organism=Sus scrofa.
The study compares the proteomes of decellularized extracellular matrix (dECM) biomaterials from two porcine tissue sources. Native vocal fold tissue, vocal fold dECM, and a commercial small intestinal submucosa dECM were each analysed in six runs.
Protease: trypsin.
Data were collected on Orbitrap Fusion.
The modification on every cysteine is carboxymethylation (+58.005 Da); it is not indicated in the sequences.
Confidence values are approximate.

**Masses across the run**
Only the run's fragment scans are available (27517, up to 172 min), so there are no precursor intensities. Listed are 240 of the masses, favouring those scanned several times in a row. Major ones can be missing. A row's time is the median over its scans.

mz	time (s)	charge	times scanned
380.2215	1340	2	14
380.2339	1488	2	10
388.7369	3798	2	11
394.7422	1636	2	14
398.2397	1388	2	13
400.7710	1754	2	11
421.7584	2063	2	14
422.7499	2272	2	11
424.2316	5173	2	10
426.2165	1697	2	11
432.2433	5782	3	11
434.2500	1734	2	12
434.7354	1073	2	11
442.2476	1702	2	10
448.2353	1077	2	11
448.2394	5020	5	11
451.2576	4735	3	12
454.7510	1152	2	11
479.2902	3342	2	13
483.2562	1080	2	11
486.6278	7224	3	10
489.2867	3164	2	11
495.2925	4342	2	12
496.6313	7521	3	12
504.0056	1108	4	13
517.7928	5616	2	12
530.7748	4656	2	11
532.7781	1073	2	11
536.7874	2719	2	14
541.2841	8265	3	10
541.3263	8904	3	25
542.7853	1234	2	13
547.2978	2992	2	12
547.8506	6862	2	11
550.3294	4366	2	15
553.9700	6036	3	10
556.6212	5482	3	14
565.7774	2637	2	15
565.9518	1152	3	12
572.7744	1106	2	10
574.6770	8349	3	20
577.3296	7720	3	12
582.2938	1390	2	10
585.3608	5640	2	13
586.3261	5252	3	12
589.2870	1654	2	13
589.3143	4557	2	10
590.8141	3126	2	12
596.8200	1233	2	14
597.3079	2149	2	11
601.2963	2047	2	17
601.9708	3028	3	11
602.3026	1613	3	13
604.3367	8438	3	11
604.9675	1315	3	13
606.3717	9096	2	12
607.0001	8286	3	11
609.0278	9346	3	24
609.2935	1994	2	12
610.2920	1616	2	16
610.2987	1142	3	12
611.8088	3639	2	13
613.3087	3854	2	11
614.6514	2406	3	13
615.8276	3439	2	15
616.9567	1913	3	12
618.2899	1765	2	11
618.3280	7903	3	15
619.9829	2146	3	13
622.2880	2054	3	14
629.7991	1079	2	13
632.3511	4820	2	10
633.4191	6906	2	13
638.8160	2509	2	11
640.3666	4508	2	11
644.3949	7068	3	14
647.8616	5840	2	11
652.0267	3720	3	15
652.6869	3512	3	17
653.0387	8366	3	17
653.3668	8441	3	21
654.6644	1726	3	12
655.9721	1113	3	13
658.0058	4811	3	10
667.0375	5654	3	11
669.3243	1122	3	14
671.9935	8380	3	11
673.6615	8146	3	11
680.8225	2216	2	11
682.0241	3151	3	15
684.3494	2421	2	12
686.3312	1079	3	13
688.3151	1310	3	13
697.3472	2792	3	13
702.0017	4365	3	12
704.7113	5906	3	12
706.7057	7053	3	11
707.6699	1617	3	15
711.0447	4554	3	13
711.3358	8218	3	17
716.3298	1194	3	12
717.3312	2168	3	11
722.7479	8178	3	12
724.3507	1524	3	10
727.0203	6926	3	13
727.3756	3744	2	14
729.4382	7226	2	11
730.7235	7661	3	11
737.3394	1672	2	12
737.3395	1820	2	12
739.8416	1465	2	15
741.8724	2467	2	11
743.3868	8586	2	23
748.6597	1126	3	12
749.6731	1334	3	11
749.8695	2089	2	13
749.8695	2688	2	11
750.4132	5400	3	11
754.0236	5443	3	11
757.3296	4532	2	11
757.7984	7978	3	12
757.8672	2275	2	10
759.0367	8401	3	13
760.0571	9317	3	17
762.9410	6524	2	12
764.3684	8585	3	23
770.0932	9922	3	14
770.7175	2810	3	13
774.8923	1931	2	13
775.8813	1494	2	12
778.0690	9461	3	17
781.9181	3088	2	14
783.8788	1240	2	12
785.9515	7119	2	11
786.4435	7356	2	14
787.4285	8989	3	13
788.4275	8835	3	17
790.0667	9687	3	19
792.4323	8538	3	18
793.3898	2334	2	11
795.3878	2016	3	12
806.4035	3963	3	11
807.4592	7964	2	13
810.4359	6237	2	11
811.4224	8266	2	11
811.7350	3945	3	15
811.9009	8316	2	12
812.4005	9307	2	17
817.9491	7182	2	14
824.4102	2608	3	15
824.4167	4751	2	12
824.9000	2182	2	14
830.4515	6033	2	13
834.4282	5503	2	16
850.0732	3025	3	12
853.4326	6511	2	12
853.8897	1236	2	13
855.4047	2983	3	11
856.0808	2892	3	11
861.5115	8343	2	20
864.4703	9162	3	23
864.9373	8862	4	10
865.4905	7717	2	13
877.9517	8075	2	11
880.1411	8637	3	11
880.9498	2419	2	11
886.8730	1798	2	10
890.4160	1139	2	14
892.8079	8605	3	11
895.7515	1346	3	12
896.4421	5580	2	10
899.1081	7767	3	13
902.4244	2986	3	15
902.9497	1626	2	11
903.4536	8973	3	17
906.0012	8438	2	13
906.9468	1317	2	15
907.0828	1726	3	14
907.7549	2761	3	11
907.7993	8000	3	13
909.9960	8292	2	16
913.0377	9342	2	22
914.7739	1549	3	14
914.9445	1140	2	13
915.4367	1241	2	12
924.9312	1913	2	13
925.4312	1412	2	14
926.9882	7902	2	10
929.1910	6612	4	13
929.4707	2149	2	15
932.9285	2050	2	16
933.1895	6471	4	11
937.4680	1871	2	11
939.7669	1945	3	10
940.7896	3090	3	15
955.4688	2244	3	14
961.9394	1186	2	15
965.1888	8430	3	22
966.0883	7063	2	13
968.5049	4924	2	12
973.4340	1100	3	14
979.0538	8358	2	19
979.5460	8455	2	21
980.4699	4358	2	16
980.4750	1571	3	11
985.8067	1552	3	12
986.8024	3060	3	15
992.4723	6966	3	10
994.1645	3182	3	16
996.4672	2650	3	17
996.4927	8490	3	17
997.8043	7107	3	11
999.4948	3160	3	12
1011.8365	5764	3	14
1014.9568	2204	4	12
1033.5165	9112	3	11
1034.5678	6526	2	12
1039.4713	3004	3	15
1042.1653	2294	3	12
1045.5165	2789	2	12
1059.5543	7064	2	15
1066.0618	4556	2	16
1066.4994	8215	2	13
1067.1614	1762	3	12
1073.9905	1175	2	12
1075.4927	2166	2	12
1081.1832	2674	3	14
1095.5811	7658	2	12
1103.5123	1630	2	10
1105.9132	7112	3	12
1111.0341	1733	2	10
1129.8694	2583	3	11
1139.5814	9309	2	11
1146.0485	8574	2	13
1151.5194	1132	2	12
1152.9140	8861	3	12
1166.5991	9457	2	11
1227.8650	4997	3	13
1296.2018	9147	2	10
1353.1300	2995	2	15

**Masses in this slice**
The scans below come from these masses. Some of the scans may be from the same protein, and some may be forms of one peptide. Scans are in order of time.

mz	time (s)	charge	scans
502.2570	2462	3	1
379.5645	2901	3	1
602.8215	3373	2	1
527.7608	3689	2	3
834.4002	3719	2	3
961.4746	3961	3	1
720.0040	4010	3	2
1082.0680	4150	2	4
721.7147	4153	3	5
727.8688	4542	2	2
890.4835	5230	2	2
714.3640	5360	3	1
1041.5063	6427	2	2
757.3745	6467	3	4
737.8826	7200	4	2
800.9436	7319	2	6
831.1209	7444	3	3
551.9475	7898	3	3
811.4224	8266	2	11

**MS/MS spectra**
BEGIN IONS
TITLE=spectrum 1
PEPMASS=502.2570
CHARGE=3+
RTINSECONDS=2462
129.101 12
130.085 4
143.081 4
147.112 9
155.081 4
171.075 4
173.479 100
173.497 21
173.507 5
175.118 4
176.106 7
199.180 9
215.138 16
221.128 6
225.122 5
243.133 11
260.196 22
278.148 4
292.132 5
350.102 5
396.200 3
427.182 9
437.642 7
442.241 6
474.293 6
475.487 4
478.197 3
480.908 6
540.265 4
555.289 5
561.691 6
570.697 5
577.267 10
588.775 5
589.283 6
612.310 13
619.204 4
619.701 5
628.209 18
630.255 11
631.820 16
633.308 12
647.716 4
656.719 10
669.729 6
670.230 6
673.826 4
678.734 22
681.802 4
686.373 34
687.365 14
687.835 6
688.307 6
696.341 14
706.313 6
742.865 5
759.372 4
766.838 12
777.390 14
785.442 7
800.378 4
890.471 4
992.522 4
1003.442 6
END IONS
Matched peaks: 147.112 = y1; 260.196 = y2; 474.293 = y4; 686.373 = y6; 785.442 = y7; 631.820 = y11++; 696.341 = y12++; 243.133 = b2; 129.101 = y1-H2O; 130.085 = y1-NH3; 225.122 = b2-H2O; 215.138 = a2; 350.102 = internal GEM(diox); 427.182 = internal PDVD; 478.197 = internal GEM(diox)K; 540.265 = internal PDVDI
Ranking: {"IEGEM(diox)KVPDVDIK": "85%", "other": "15%"}
Source protein: AHNAK nucleoprotein (AHNAK, A0ABB5UP96)

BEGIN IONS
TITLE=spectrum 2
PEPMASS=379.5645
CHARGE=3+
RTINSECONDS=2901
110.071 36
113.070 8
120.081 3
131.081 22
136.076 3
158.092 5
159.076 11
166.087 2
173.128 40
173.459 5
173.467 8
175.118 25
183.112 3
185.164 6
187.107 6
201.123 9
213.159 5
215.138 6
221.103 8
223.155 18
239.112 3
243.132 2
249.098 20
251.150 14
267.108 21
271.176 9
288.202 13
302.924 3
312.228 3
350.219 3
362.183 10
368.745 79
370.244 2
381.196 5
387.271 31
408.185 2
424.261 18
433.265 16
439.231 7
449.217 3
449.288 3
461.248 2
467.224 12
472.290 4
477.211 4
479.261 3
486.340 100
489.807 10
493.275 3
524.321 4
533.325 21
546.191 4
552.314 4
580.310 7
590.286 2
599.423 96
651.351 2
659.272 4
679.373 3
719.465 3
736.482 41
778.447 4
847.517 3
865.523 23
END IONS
Matched peaks: 175.118 = y1; 288.202 = y2; 387.271 = y3; 486.340 = y4; 599.423 = y5; 736.482 = y6; 368.745 = y6++; 865.523 = y7; 433.265 = y7++; 489.807 = y8++; 533.325 = y9++; 159.076 = b2; 651.351 = b6; 158.092 = y1-NH3; 271.176 = y2-NH3; 370.244 = y3-NH3; 847.517 = y7-H2O; 424.261 = y7-H2O++; 524.321 = y9-H2O++; 131.081 = a2; 173.128 = internal SL-CO; 183.112 = internal SL-H2O; 185.164 = internal IV-CO; 201.123 = internal SL; 213.159 = internal IV; 215.138 = internal LE-CO; 223.155 = internal HI-CO; 239.112 = internal EH-CO; 243.132 = internal LE; 249.098 = internal EH-H2O; 251.150 = internal HI; 267.108 = internal EH; 312.228 = internal IVV; 350.219 = internal HIV; 449.288 = internal HIVV; 467.224 = internal SLEH; 479.261 = internal EHIV; 493.275 = internal LEHI; 110.071 = immonium H
Ranking: {"ASLEHIVVIR": "99%"}
Source protein: Inter-alpha-trypsin inhibitor heavy chain H4 (ITIH4, P79263)

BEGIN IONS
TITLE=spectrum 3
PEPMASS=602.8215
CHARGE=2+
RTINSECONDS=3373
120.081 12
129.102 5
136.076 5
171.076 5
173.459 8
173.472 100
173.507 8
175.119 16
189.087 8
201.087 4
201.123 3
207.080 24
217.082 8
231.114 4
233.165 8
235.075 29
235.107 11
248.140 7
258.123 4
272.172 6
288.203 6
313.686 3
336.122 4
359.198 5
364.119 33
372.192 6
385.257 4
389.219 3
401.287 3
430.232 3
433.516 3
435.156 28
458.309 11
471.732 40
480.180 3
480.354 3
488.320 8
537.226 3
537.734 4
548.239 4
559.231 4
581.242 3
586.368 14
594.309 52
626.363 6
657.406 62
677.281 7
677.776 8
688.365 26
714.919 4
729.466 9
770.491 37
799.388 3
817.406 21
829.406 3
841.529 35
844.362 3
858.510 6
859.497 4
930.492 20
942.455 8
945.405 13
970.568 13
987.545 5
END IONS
Matched peaks: -
Ranking: not identified

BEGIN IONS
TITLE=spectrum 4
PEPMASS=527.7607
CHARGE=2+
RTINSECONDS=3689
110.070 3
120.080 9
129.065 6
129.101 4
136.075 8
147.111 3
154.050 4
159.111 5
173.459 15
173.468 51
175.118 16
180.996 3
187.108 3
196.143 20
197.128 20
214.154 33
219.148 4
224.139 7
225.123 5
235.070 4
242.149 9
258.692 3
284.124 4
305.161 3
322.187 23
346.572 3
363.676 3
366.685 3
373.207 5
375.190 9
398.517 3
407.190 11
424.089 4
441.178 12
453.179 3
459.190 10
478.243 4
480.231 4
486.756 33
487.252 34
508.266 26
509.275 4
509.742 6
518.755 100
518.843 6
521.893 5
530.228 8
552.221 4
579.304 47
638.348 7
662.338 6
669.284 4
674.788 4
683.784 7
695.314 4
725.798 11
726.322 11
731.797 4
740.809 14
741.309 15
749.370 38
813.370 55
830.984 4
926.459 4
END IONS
Matched peaks: 175.118 = y1; 322.187 = y2; 508.266 = y3; 579.304 = y4; 363.676 = y5++; 813.370 = y6; 407.190 = y6++; 926.459 = y7; 242.149 = b2; 305.161 = y2-NH3; 662.338 = y5-CH4SO; 749.370 = y6-CH4SO; 375.190 = y6-CH4SO++; 224.139 = b2-H2O; 225.123 = b2-NH3; 459.190 = b4-NH3; 530.228 = b5-NH3; 214.154 = a2; 518.755 = prec-H2O++; 120.080 = immonium F
Ranking: {"QISM(ox)AWFR": "99%"}
Source protein: Ig mu chain C region (A0A8D0WBN2)

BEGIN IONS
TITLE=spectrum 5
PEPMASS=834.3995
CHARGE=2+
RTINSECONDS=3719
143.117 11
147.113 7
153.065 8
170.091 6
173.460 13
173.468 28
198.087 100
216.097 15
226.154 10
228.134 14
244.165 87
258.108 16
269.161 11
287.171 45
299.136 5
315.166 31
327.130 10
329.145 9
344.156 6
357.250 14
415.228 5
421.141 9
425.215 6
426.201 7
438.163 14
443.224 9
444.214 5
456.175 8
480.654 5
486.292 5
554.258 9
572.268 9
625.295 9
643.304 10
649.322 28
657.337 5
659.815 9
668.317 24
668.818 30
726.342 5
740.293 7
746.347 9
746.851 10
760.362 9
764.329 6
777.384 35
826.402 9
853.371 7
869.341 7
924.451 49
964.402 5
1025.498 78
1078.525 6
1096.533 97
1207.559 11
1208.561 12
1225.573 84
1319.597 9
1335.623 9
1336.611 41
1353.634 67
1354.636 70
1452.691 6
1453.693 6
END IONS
Matched peaks: 147.113 = y1; 244.165 = y2; 357.250 = y3; 486.292 = y4; 649.322 = y5; 777.384 = y6; 924.451 = y7; 1025.498 = y8; 1096.533 = y9; 1225.573 = y10; 1353.634 = y11; 1452.691 = y12; 216.097 = b3; 315.166 = b4; 443.224 = b5; 572.268 = b6; 643.304 = b7; 226.154 = y2-H2O; 1078.525 = y9-H2O; 1207.559 = y10-H2O; 1335.623 = y11-H2O; 1336.611 = y11-NH3; 668.317 = y11-H2O++; 198.087 = b3-H2O; 425.215 = b5-H2O; 426.201 = b5-NH3; 554.258 = b6-H2O; 625.295 = b7-H2O; 726.342 = b8-H2O; 287.171 = a4; 415.228 = a5; 228.134 = internal VQ; 258.108 = internal QE; 329.145 = internal QEA; 421.141 = internal QM(diox)E; 668.818 = y11-H2O++ iso1; 1208.561 = y10-H2O iso1; 1354.636 = y11 iso1; 1453.693 = y12 iso1
Ranking: {"GSAVQEATFQM(diox)ELPK": "90%"}
Source protein: Inter-alpha-trypsin inhibitor heavy chain H4 (ITIH4, P79263)

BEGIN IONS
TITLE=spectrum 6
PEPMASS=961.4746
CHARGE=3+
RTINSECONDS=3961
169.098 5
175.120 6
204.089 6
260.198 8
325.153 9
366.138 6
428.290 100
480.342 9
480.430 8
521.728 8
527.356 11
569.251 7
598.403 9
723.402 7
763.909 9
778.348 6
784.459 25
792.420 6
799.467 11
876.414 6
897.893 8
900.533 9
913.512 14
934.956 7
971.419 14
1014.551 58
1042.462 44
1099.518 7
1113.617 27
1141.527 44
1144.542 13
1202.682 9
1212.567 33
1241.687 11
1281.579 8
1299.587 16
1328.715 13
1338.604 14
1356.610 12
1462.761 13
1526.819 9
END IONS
Matched peaks: 260.198 = y2; 428.290 = y4; 527.356 = y5; 598.403 = y6; 784.459 = y8; 913.512 = y9; 1014.551 = y10; 1113.617 = y11; 1241.687 = y12; 1328.715 = y13; 1526.819 = y15; 763.909 = y15++; 792.420 = y16++; 971.419 = b8; 1042.462 = b9; 521.728 = b9++; 1141.527 = b10; 1212.567 = b11; 1299.587 = b12; 1356.610 = b13; 934.956 = b18++; 1281.579 = b12-H2O; 1338.604 = b13-H2O; 876.414 = b17-H2O++; 169.098 = internal PA
Ranking: {"IM(diox)EIHEDAAVASGPTSQVTEGEAVPALK": "80%", "other": "20%"}
Source protein: A kinase-anchoring proteins AKAP-5 and AKAP-12 calmodulin (CaM)-binding domain-containing protein (A0A4X1VRB0), if the peptide is right

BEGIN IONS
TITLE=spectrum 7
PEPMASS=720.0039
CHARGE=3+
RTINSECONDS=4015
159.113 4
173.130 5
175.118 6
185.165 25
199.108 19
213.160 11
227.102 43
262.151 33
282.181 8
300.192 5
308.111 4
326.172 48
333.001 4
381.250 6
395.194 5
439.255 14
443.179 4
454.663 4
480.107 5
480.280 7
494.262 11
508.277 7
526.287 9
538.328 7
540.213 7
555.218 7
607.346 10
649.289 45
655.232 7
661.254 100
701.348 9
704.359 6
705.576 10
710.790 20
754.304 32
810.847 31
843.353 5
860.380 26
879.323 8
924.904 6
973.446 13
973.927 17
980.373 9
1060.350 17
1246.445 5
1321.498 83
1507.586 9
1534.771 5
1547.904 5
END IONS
Matched peaks: 175.118 = y1; 262.151 = y2; 540.213 = y4; 655.232 = y5; 879.323 = y7; 980.373 = y8; 555.218 = y9++; 1321.498 = y11; 661.254 = y11++; 710.790 = y12++; 1507.586 = y13; 754.304 = y13++; 810.847 = y14++; 860.380 = y15++; 924.904 = y16++; 649.289 = y17+++; 213.160 = b2; 439.255 = b4; 538.328 = b5; 185.165 = a2; 199.108 = internal PE-CO; 227.102 = internal PE; 282.181 = internal VLS-H2O; 300.192 = internal VLS; 326.172 = internal PEV; 443.179 = internal PDET; 526.287 = internal PEVLS
Ranking: {"VLPEVLSVPDETSHDM(diox)DSR": "90%"}
Source protein: Inter-alpha-trypsin inhibitor heavy chain H4 (ITIH4, P79263)

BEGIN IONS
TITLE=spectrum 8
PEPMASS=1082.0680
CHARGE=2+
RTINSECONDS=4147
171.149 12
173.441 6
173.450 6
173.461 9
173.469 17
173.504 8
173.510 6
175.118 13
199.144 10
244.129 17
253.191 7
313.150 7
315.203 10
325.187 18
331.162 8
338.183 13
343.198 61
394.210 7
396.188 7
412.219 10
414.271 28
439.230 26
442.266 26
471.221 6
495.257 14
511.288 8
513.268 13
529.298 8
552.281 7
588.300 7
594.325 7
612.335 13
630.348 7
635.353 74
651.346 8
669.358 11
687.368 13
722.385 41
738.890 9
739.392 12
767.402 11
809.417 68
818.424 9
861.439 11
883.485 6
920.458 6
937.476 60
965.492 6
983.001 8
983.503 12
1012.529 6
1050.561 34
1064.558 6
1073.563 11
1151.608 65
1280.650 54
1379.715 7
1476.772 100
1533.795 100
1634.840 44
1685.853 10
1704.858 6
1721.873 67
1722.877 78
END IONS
Matched peaks: 175.118 = y1; 338.183 = y2; 439.230 = y3; 635.353 = y5; 722.385 = y6; 809.417 = y7; 937.476 = y8; 1050.561 = y9; 1151.608 = y10; 1280.650 = y11; 1379.715 = y12; 1476.772 = y13; 738.890 = y13++; 1533.795 = y14; 767.402 = y14++; 1634.840 = y15; 1721.873 = y16; 861.439 = y16++; 983.001 = y19++; 199.144 = b2; 343.198 = b4; 442.266 = b5; 529.298 = b6; 630.348 = b7; 687.368 = b8; 883.485 = b10; 1012.529 = b11; 1704.858 = y16-NH3; 325.187 = b4-H2O; 511.288 = b6-H2O; 612.335 = b7-H2O; 669.358 = b8-H2O; 171.149 = a2; 315.203 = a4; 414.271 = a5; 1073.563 = prec-NH3++; 244.129 = internal VSG; 331.162 = internal SGVS; 739.392 = y13++ iso1; 983.503 = y19++ iso1; 1722.877 = y16 iso1
Ranking: {"VVSGVSTGPVETLQSSPVTYR": "99%"}
Source protein: Ig mu chain C region (A0A8D0WBN2)

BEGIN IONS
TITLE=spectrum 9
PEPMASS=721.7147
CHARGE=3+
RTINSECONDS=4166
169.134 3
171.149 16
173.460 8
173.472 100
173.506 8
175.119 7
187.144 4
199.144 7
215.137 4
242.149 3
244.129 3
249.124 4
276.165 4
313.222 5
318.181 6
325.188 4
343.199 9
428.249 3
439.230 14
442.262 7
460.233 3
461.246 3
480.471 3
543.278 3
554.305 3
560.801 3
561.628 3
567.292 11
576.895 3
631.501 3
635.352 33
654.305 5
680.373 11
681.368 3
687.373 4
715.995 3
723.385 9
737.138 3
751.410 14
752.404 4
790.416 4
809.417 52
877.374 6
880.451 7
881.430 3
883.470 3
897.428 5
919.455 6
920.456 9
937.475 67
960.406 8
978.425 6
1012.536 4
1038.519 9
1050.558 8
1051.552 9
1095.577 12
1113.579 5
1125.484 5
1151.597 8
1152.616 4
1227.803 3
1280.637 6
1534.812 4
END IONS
Same neutral mass as scan 8, in a different charge state and at about the same time. Shared peaks include that scan's b11, y1, y3, y5, y7, y8, y9 and y10.
Matched peaks: 175.119 = y1; 439.230 = y3; 635.352 = y5; 318.181 = y5++; 809.417 = y7; 937.475 = y8; 1050.558 = y9; 1151.597 = y10; 199.144 = b2; 343.199 = b4; 442.262 = b5; 687.373 = b8; 1012.536 = b11; 1113.579 = b12; 919.455 = y8-H2O; 920.456 = y8-NH3; 460.233 = y8-H2O++; 325.188 = b4-H2O; 1095.577 = b12-H2O; 171.149 = a2; 187.144 = internal TL-CO; 215.137 = internal TL; 242.149 = internal LQ; 244.129 = internal VSG; 1051.552 = y9 iso1
Ranking: {"VVSGVSTGPVETLQSSPVTYR": "99%"}
Source protein: Ig mu chain C region (A0A8D0WBN2)

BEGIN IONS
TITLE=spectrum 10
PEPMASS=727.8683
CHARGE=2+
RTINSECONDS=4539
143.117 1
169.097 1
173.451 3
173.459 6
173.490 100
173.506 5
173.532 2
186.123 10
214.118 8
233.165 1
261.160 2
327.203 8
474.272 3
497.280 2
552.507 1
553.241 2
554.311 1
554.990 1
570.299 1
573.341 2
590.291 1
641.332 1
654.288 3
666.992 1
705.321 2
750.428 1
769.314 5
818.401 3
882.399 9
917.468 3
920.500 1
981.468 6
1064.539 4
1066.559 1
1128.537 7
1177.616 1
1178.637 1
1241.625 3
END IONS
Matched peaks: 553.241 = y5; 654.288 = y6; 769.314 = y7; 882.399 = y8; 981.468 = y9; 1128.537 = y10; 1241.625 = y11; 214.118 = b2; 327.203 = b3; 474.272 = b4; 573.341 = b5; 590.291 = y6-CH4SO; 705.321 = y7-CH4SO; 818.401 = y8-CH4SO; 917.468 = y9-CH4SO; 1064.539 = y10-CH4SO; 1177.616 = y11-CH4SO; 186.123 = a2
Ranking: {"NVIFVIDTSGSM(ox)R": "99%"}
Source protein: Inter-alpha-trypsin inhibitor heavy chain H4 (ITIH4, P79263)

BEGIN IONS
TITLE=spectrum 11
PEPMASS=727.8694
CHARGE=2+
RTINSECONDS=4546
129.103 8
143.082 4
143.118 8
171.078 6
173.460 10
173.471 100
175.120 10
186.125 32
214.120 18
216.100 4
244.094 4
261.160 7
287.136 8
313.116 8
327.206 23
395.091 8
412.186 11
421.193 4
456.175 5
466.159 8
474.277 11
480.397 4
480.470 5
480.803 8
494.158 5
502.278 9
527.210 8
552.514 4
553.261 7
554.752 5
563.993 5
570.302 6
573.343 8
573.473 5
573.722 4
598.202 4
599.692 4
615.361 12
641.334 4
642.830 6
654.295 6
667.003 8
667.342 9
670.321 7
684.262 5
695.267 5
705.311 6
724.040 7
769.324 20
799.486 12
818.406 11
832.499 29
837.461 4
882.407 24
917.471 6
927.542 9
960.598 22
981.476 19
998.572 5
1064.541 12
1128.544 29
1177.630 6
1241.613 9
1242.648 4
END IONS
The same precursor as scan 10 and at about the same time. Recurring here: scan 10's b4, b5, y6, y7, y8, y9, y10 and y11.
Matched peaks: 175.120 = y1; 654.295 = y6; 769.324 = y7; 882.407 = y8; 981.476 = y9; 1128.544 = y10; 1241.613 = y11; 214.120 = b2; 327.206 = b3; 474.277 = b4; 573.343 = b5; 818.406 = y8-CH4SO; 917.471 = y9-CH4SO; 1064.541 = y10-CH4SO; 1177.630 = y11-CH4SO; 186.125 = a2
Ranking: {"NVIFVIDTSGSM(ox)R": "99%"}
Source protein: Inter-alpha-trypsin inhibitor heavy chain H4 (ITIH4, P79263)

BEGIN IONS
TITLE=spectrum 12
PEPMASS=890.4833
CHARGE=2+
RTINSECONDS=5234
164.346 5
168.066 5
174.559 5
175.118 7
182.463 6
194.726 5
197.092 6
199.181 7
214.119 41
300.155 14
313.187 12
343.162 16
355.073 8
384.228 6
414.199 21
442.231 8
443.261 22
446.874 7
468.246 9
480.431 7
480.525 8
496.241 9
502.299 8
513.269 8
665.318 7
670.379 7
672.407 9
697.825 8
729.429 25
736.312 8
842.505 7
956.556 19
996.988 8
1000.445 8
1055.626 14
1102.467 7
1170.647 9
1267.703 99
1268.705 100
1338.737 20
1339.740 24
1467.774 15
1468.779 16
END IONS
Matched peaks: 502.299 = y5; 672.407 = y7; 729.429 = y8; 842.505 = y9; 956.556 = y10; 1055.626 = y11; 1170.647 = y12; 1267.703 = y13; 1338.737 = y14; 1467.774 = y15; 214.119 = b2; 313.187 = b3; 442.231 = b4; 513.269 = b5; 197.092 = b2-NH3; 496.241 = b5-NH3; 300.155 = internal VEA; 343.162 = internal NVE; 384.228 = internal VNIG; 414.199 = internal NVEA; 1268.705 = y13 iso1; 1339.740 = y14 iso1; 1468.779 = y15 iso1
Ranking: {"VNVEAPDVNIGGLAGNLK": "99%"}
Source protein: AHNAK nucleoprotein (AHNAK, A0ABB5UP96)

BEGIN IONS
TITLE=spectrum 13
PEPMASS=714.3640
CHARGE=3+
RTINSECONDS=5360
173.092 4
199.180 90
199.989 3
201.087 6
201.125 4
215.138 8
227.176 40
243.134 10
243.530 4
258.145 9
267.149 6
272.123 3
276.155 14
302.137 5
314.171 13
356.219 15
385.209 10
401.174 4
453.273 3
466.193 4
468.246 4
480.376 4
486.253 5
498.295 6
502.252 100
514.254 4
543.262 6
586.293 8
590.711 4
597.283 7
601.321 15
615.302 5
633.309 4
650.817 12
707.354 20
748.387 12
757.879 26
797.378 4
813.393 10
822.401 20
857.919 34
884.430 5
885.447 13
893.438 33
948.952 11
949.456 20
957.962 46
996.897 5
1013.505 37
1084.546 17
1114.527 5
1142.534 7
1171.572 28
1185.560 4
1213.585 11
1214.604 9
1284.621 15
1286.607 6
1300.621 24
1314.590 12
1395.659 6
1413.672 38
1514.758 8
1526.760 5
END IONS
Matched peaks: 276.155 = y2; 502.252 = y4; 601.321 = y5; 748.387 = y6; 885.447 = y7; 1013.505 = y9; 1084.546 = y10; 1171.572 = y11; 586.293 = y11++; 1300.621 = y12; 650.817 = y12++; 707.354 = y13++; 1514.758 = y14; 757.879 = y14++; 822.401 = y15++; 857.919 = y16++; 893.438 = y17++; 957.962 = y18++; 227.176 = b2; 356.219 = b3; 498.295 = b5; 258.145 = y2-H2O; 813.393 = y15-H2O++; 884.430 = y17-H2O++; 948.952 = y18-H2O++; 949.456 = y18-NH3++; 199.180 = a2; 173.092 = internal EA-CO; 201.087 = internal EA; 215.138 = internal TL; 243.134 = internal LE; 272.123 = internal EAA; 302.137 = internal AET; 314.171 = internal LEA; 385.209 = internal LEAA
Ranking: {"ILEAAETLESAGAHFVPEEK": "99%"}
Source protein: A kinase-anchoring proteins AKAP-5 and AKAP-12 calmodulin (CaM)-binding domain-containing protein (A0A4X1VRB0)

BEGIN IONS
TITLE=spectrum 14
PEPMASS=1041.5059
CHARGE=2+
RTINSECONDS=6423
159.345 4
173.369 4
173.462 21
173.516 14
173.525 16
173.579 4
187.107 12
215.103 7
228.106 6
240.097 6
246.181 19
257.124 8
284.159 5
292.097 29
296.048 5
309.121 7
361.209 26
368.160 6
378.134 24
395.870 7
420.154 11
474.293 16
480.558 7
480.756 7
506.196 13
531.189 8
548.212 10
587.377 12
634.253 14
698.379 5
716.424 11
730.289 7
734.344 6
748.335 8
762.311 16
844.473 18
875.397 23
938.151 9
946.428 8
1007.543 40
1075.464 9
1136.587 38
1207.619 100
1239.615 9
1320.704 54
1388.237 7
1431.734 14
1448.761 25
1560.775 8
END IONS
Matched peaks: 246.181 = y2; 361.209 = y3; 474.293 = y4; 587.377 = y5; 716.424 = y6; 844.473 = y7; 1007.543 = y8; 1136.587 = y9; 1207.619 = y10; 1320.704 = y11; 1448.761 = y12; 215.103 = b2; 378.134 = b3; 506.196 = b4; 634.253 = b5; 762.311 = b6; 875.397 = b7; 946.428 = b8; 1075.464 = b9; 1431.734 = y12-NH3; 187.107 = a2; 257.124 = internal QQ; 292.097 = internal M(diox)Q; 420.154 = internal M(diox)QQ; 548.212 = internal M(diox)QQQ
Ranking: {"DVM(diox)QQQLAEYQELLDVK": "90%"}
Source protein: Lamin-B2 (A0A8D1BXB3)

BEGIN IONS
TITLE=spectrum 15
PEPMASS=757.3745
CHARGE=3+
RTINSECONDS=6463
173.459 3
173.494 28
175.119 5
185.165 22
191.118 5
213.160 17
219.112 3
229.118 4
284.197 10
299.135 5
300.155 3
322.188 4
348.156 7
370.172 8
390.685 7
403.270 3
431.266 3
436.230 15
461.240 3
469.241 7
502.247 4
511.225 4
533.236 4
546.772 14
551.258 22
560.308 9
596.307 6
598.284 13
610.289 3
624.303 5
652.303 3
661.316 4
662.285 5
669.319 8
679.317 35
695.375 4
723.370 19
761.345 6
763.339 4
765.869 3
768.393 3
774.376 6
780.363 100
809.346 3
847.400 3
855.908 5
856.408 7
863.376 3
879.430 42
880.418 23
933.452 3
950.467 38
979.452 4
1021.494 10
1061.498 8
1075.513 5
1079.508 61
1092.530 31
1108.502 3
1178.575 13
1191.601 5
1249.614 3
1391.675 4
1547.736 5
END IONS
Matched peaks: 175.119 = y1; 322.188 = y2; 436.230 = y3; 551.258 = y4; 679.317 = y5; 780.363 = y6; 390.685 = y6++; 879.430 = y7; 950.467 = y8; 1079.508 = y9; 1178.575 = y10; 1249.614 = y11; 1547.736 = y14; 774.376 = y14++; 855.908 = y15++; 213.160 = b2; 284.197 = b3; 431.266 = b4; 560.308 = b5; 723.370 = b6; 1021.494 = b9; 1092.530 = b10; 1191.601 = b11; 1391.675 = b13; 662.285 = y5-NH3; 763.339 = y6-NH3; 1061.498 = y9-H2O; 765.869 = y14-NH3++; 847.400 = y15-NH3++; 1075.513 = b10-NH3; 185.165 = a2; 403.270 = a4; 695.375 = a6; 191.118 = internal AF-CO; 219.112 = internal AF; 229.118 = internal VE; 299.135 = internal PSN; 300.155 = internal AVE; 348.156 = internal AFE; 370.172 = internal PSNA; 469.241 = internal PSNAV; 598.284 = internal PSNAVE; 856.408 = y15++ iso1
Ranking: {"LVAFEYPSNAVEAVTQDNFR": "99%"}
Source protein: a variant or close relative of Inter-alpha-trypsin inhibitor heavy chain H4 (ITIH4, P79263)

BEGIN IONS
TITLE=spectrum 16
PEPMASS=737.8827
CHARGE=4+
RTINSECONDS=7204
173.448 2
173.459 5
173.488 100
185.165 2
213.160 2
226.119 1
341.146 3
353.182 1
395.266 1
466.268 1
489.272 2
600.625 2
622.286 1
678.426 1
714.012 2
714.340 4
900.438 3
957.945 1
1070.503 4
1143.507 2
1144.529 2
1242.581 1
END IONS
Matched peaks: 489.272 = y5; 1143.507 = y10; 1242.581 = y11; 900.438 = y16++; 600.625 = y16+++; 957.945 = y17++; 1070.503 = y19++; 714.012 = y19+++; 213.160 = b2; 678.426 = b7-H2O; 185.165 = a2; 714.340 = y19+++ iso1
Ranking: {"VLLPSVSIPQDPEAFLVCEVQHPSGTK": "90%"}
Source protein: Ig mu chain C region (A0A8D0WBN2)

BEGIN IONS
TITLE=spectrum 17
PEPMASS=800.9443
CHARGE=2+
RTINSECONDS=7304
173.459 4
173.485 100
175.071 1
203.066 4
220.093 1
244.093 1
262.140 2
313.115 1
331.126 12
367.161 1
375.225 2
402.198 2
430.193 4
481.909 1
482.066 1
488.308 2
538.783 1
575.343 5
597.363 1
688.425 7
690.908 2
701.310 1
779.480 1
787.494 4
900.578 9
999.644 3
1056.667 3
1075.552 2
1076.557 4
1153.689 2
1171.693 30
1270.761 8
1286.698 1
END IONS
Matched peaks: 262.140 = y2; 375.225 = y3; 488.308 = y4; 575.343 = y5; 688.425 = y6; 787.494 = y7; 900.578 = y8; 999.644 = y9; 1056.667 = y10; 1171.693 = y11; 1270.761 = y12; 203.066 = b2; 331.126 = b3; 430.193 = b4; 701.310 = b7; 1153.689 = y11-H2O; 690.908 = y13-H2O++; 313.115 = b3-H2O; 175.071 = a2; 402.198 = a4; 244.093 = internal DQ
Ranking: {"SDQVN(deam)GVLVLSLLDK": "99%"}
Source protein: Caveolae associated protein 1 (A0A8D1CV09)

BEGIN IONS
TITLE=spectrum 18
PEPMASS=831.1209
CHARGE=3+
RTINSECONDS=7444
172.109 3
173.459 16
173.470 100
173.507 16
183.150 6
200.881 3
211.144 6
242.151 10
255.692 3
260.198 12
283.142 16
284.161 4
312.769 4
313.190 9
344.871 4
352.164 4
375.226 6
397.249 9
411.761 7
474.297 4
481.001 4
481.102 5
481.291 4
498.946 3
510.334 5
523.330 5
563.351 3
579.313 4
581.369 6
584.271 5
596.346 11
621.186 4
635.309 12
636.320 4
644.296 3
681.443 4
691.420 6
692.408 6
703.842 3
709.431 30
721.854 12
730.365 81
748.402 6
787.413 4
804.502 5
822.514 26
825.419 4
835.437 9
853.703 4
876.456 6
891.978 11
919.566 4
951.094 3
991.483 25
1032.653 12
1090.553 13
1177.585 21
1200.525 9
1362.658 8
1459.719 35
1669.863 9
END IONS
Matched peaks: 260.198 = y2; 375.226 = y3; 474.297 = y4; 635.309 = y5; 748.402 = y6; 876.456 = y7; 991.483 = y8; 1090.553 = y9; 1177.585 = y10; 1362.658 = y12; 1459.719 = y13; 730.365 = y13++; 1669.863 = y15; 835.437 = y15++; 891.978 = y16++; 242.151 = b2; 313.190 = b3; 596.346 = b6; 709.431 = b7; 822.514 = b8; 919.566 = b9; 1032.653 = b10; 721.854 = y13-NH3++; 579.313 = b6-NH3; 691.420 = b7-H2O; 692.408 = b7-NH3; 804.502 = b8-H2O; 183.150 = internal LP-CO; 211.144 = internal LP; 283.142 = internal PGQ; 284.161 = internal PSV; 397.249 = internal PSVI; 510.334 = internal PSVIL; 584.271 = internal PGQSVD
Ranking: {"IQAPSVILPLPGQSVDQLCVDLK": "99%"}
Source protein: Inter-alpha-trypsin inhibitor heavy chain H4 (ITIH4, P79263)

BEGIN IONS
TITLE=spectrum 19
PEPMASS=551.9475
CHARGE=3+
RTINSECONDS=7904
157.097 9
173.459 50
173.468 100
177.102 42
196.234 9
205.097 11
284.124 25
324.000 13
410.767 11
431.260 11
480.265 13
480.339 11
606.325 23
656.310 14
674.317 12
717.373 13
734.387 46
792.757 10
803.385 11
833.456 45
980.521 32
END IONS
Matched peaks: 606.325 = y4; 734.387 = y5; 833.456 = y6; 980.521 = y7; 205.097 = b2; 674.317 = b7; 656.310 = b7-H2O; 177.102 = a2; 284.124 = internal PAD
Ranking: {"GFSPADVFVQW(diox)LQK": "40%", "other": "60%"}
Source protein: Ig mu chain C region (A0A8D0WBN2), if the peptide is right

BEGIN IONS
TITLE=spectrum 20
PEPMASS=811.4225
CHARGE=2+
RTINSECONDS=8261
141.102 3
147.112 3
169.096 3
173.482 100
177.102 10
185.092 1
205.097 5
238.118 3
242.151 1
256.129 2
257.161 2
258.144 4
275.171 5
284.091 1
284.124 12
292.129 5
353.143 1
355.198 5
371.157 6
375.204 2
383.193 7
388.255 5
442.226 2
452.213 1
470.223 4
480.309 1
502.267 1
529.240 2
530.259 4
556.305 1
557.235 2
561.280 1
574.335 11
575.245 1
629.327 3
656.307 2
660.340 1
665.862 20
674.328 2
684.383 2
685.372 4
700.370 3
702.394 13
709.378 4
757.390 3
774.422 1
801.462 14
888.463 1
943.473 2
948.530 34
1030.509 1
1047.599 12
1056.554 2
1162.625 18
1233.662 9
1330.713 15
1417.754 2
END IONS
Matched peaks: 147.112 = y1; 275.171 = y2; 388.255 = y3; 574.335 = y4; 702.394 = y5; 801.462 = y6; 948.530 = y7; 1047.599 = y8; 1162.625 = y9; 1233.662 = y10; 1330.713 = y11; 665.862 = y11++; 1417.754 = y12; 709.378 = y12++; 205.097 = b2; 292.129 = b3; 575.245 = b6; 257.161 = y2-H2O; 258.144 = y2-NH3; 685.372 = y5-NH3; 700.370 = y12-H2O++; 557.235 = b6-H2O; 656.307 = b7-H2O; 1030.509 = b10-H2O; 177.102 = a2; 141.102 = internal PA-CO; 169.096 = internal PA; 185.092 = internal SP; 238.118 = internal SPA-H2O; 242.151 = internal LQ; 256.129 = internal SPA; 284.124 = internal PAD; 371.157 = internal SPAD; 375.204 = internal FVQ; 383.193 = internal PADV; 530.259 = internal PADVF; 561.280 = internal FVQW; 629.327 = internal PADVFV
Ranking: {"GFSPADVFVQWLQK": "99%"}
Source protein: Ig mu chain C region (A0A8D0WBN2)

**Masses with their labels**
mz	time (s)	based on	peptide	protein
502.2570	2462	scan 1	IEGEM(diox)KVPDVDIK	AHNAK
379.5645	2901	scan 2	ASLEHIVVIR	ITIH4
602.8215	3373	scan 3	unlabelled	-
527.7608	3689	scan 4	QISM(ox)AWFR	Ig mu chain C region (A0A8D0WBN2)
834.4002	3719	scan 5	GSAVQEATFQM(diox)ELPK	ITIH4
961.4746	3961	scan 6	IM(diox)EIHEDAAVASGPTSQVTEGEAVPALK (uncertain)	A kinase-anchoring proteins AKAP-5 and AKAP-12 calmodulin (CaM)-binding domain-containing protein (A0A4X1VRB0), if the peptide is right
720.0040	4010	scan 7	VLPEVLSVPDETSHDM(diox)DSR	ITIH4
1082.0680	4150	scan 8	VVSGVSTGPVETLQSSPVTYR	Ig mu chain C region (A0A8D0WBN2)
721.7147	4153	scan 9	VVSGVSTGPVETLQSSPVTYR	Ig mu chain C region (A0A8D0WBN2)
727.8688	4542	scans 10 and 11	NVIFVIDTSGSM(ox)R	ITIH4
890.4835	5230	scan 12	VNVEAPDVNIGGLAGNLK	AHNAK
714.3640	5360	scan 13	ILEAAETLESAGAHFVPEEK	A kinase-anchoring proteins AKAP-5 and AKAP-12 calmodulin (CaM)-binding domain-containing protein (A0A4X1VRB0)
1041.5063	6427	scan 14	DVM(diox)QQQLAEYQELLDVK	Lamin-B2 (A0A8D1BXB3)
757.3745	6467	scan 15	LVAFEYPSNAVEAVTQDNFR	a variant or close relative of ITIH4
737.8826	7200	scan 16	VLLPSVSIPQDPEAFLVCEVQHPSGTK	Ig mu chain C region (A0A8D0WBN2)
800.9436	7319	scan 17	SDQVN(deam)GVLVLSLLDK	Caveolae associated protein 1 (A0A8D1CV09)
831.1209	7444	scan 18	IQAPSVILPLPGQSVDQLCVDLK	ITIH4
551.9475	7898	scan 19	GFSPADVFVQW(diox)LQK (only a guess)	Ig mu chain C region (A0A8D0WBN2), if the peptide is right
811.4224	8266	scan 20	GFSPADVFVQWLQK	Ig mu chain C region (A0A8D0WBN2)

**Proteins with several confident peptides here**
- Scans 1 and 12: 2 peptides of AHNAK nucleoprotein (AHNAK, A0ABB5UP96). These scans cover residues 664-681 and 1219-1231 of its 6127 residues.
- Scans 2, 5, 7, 10, 11, 15 and 18: 6 peptides of Inter-alpha-trypsin inhibitor heavy chain H4 (ITIH4, P79263) or of its close relatives.
- Scans 4, 8, 9, 16 and 20: 4 peptides of Ig mu chain C region (A0A8D0WBN2). These scans cover residues 258-284, 331-338, 343-363 and 541-554 of its 662 residues. Scan 19 may belong here too.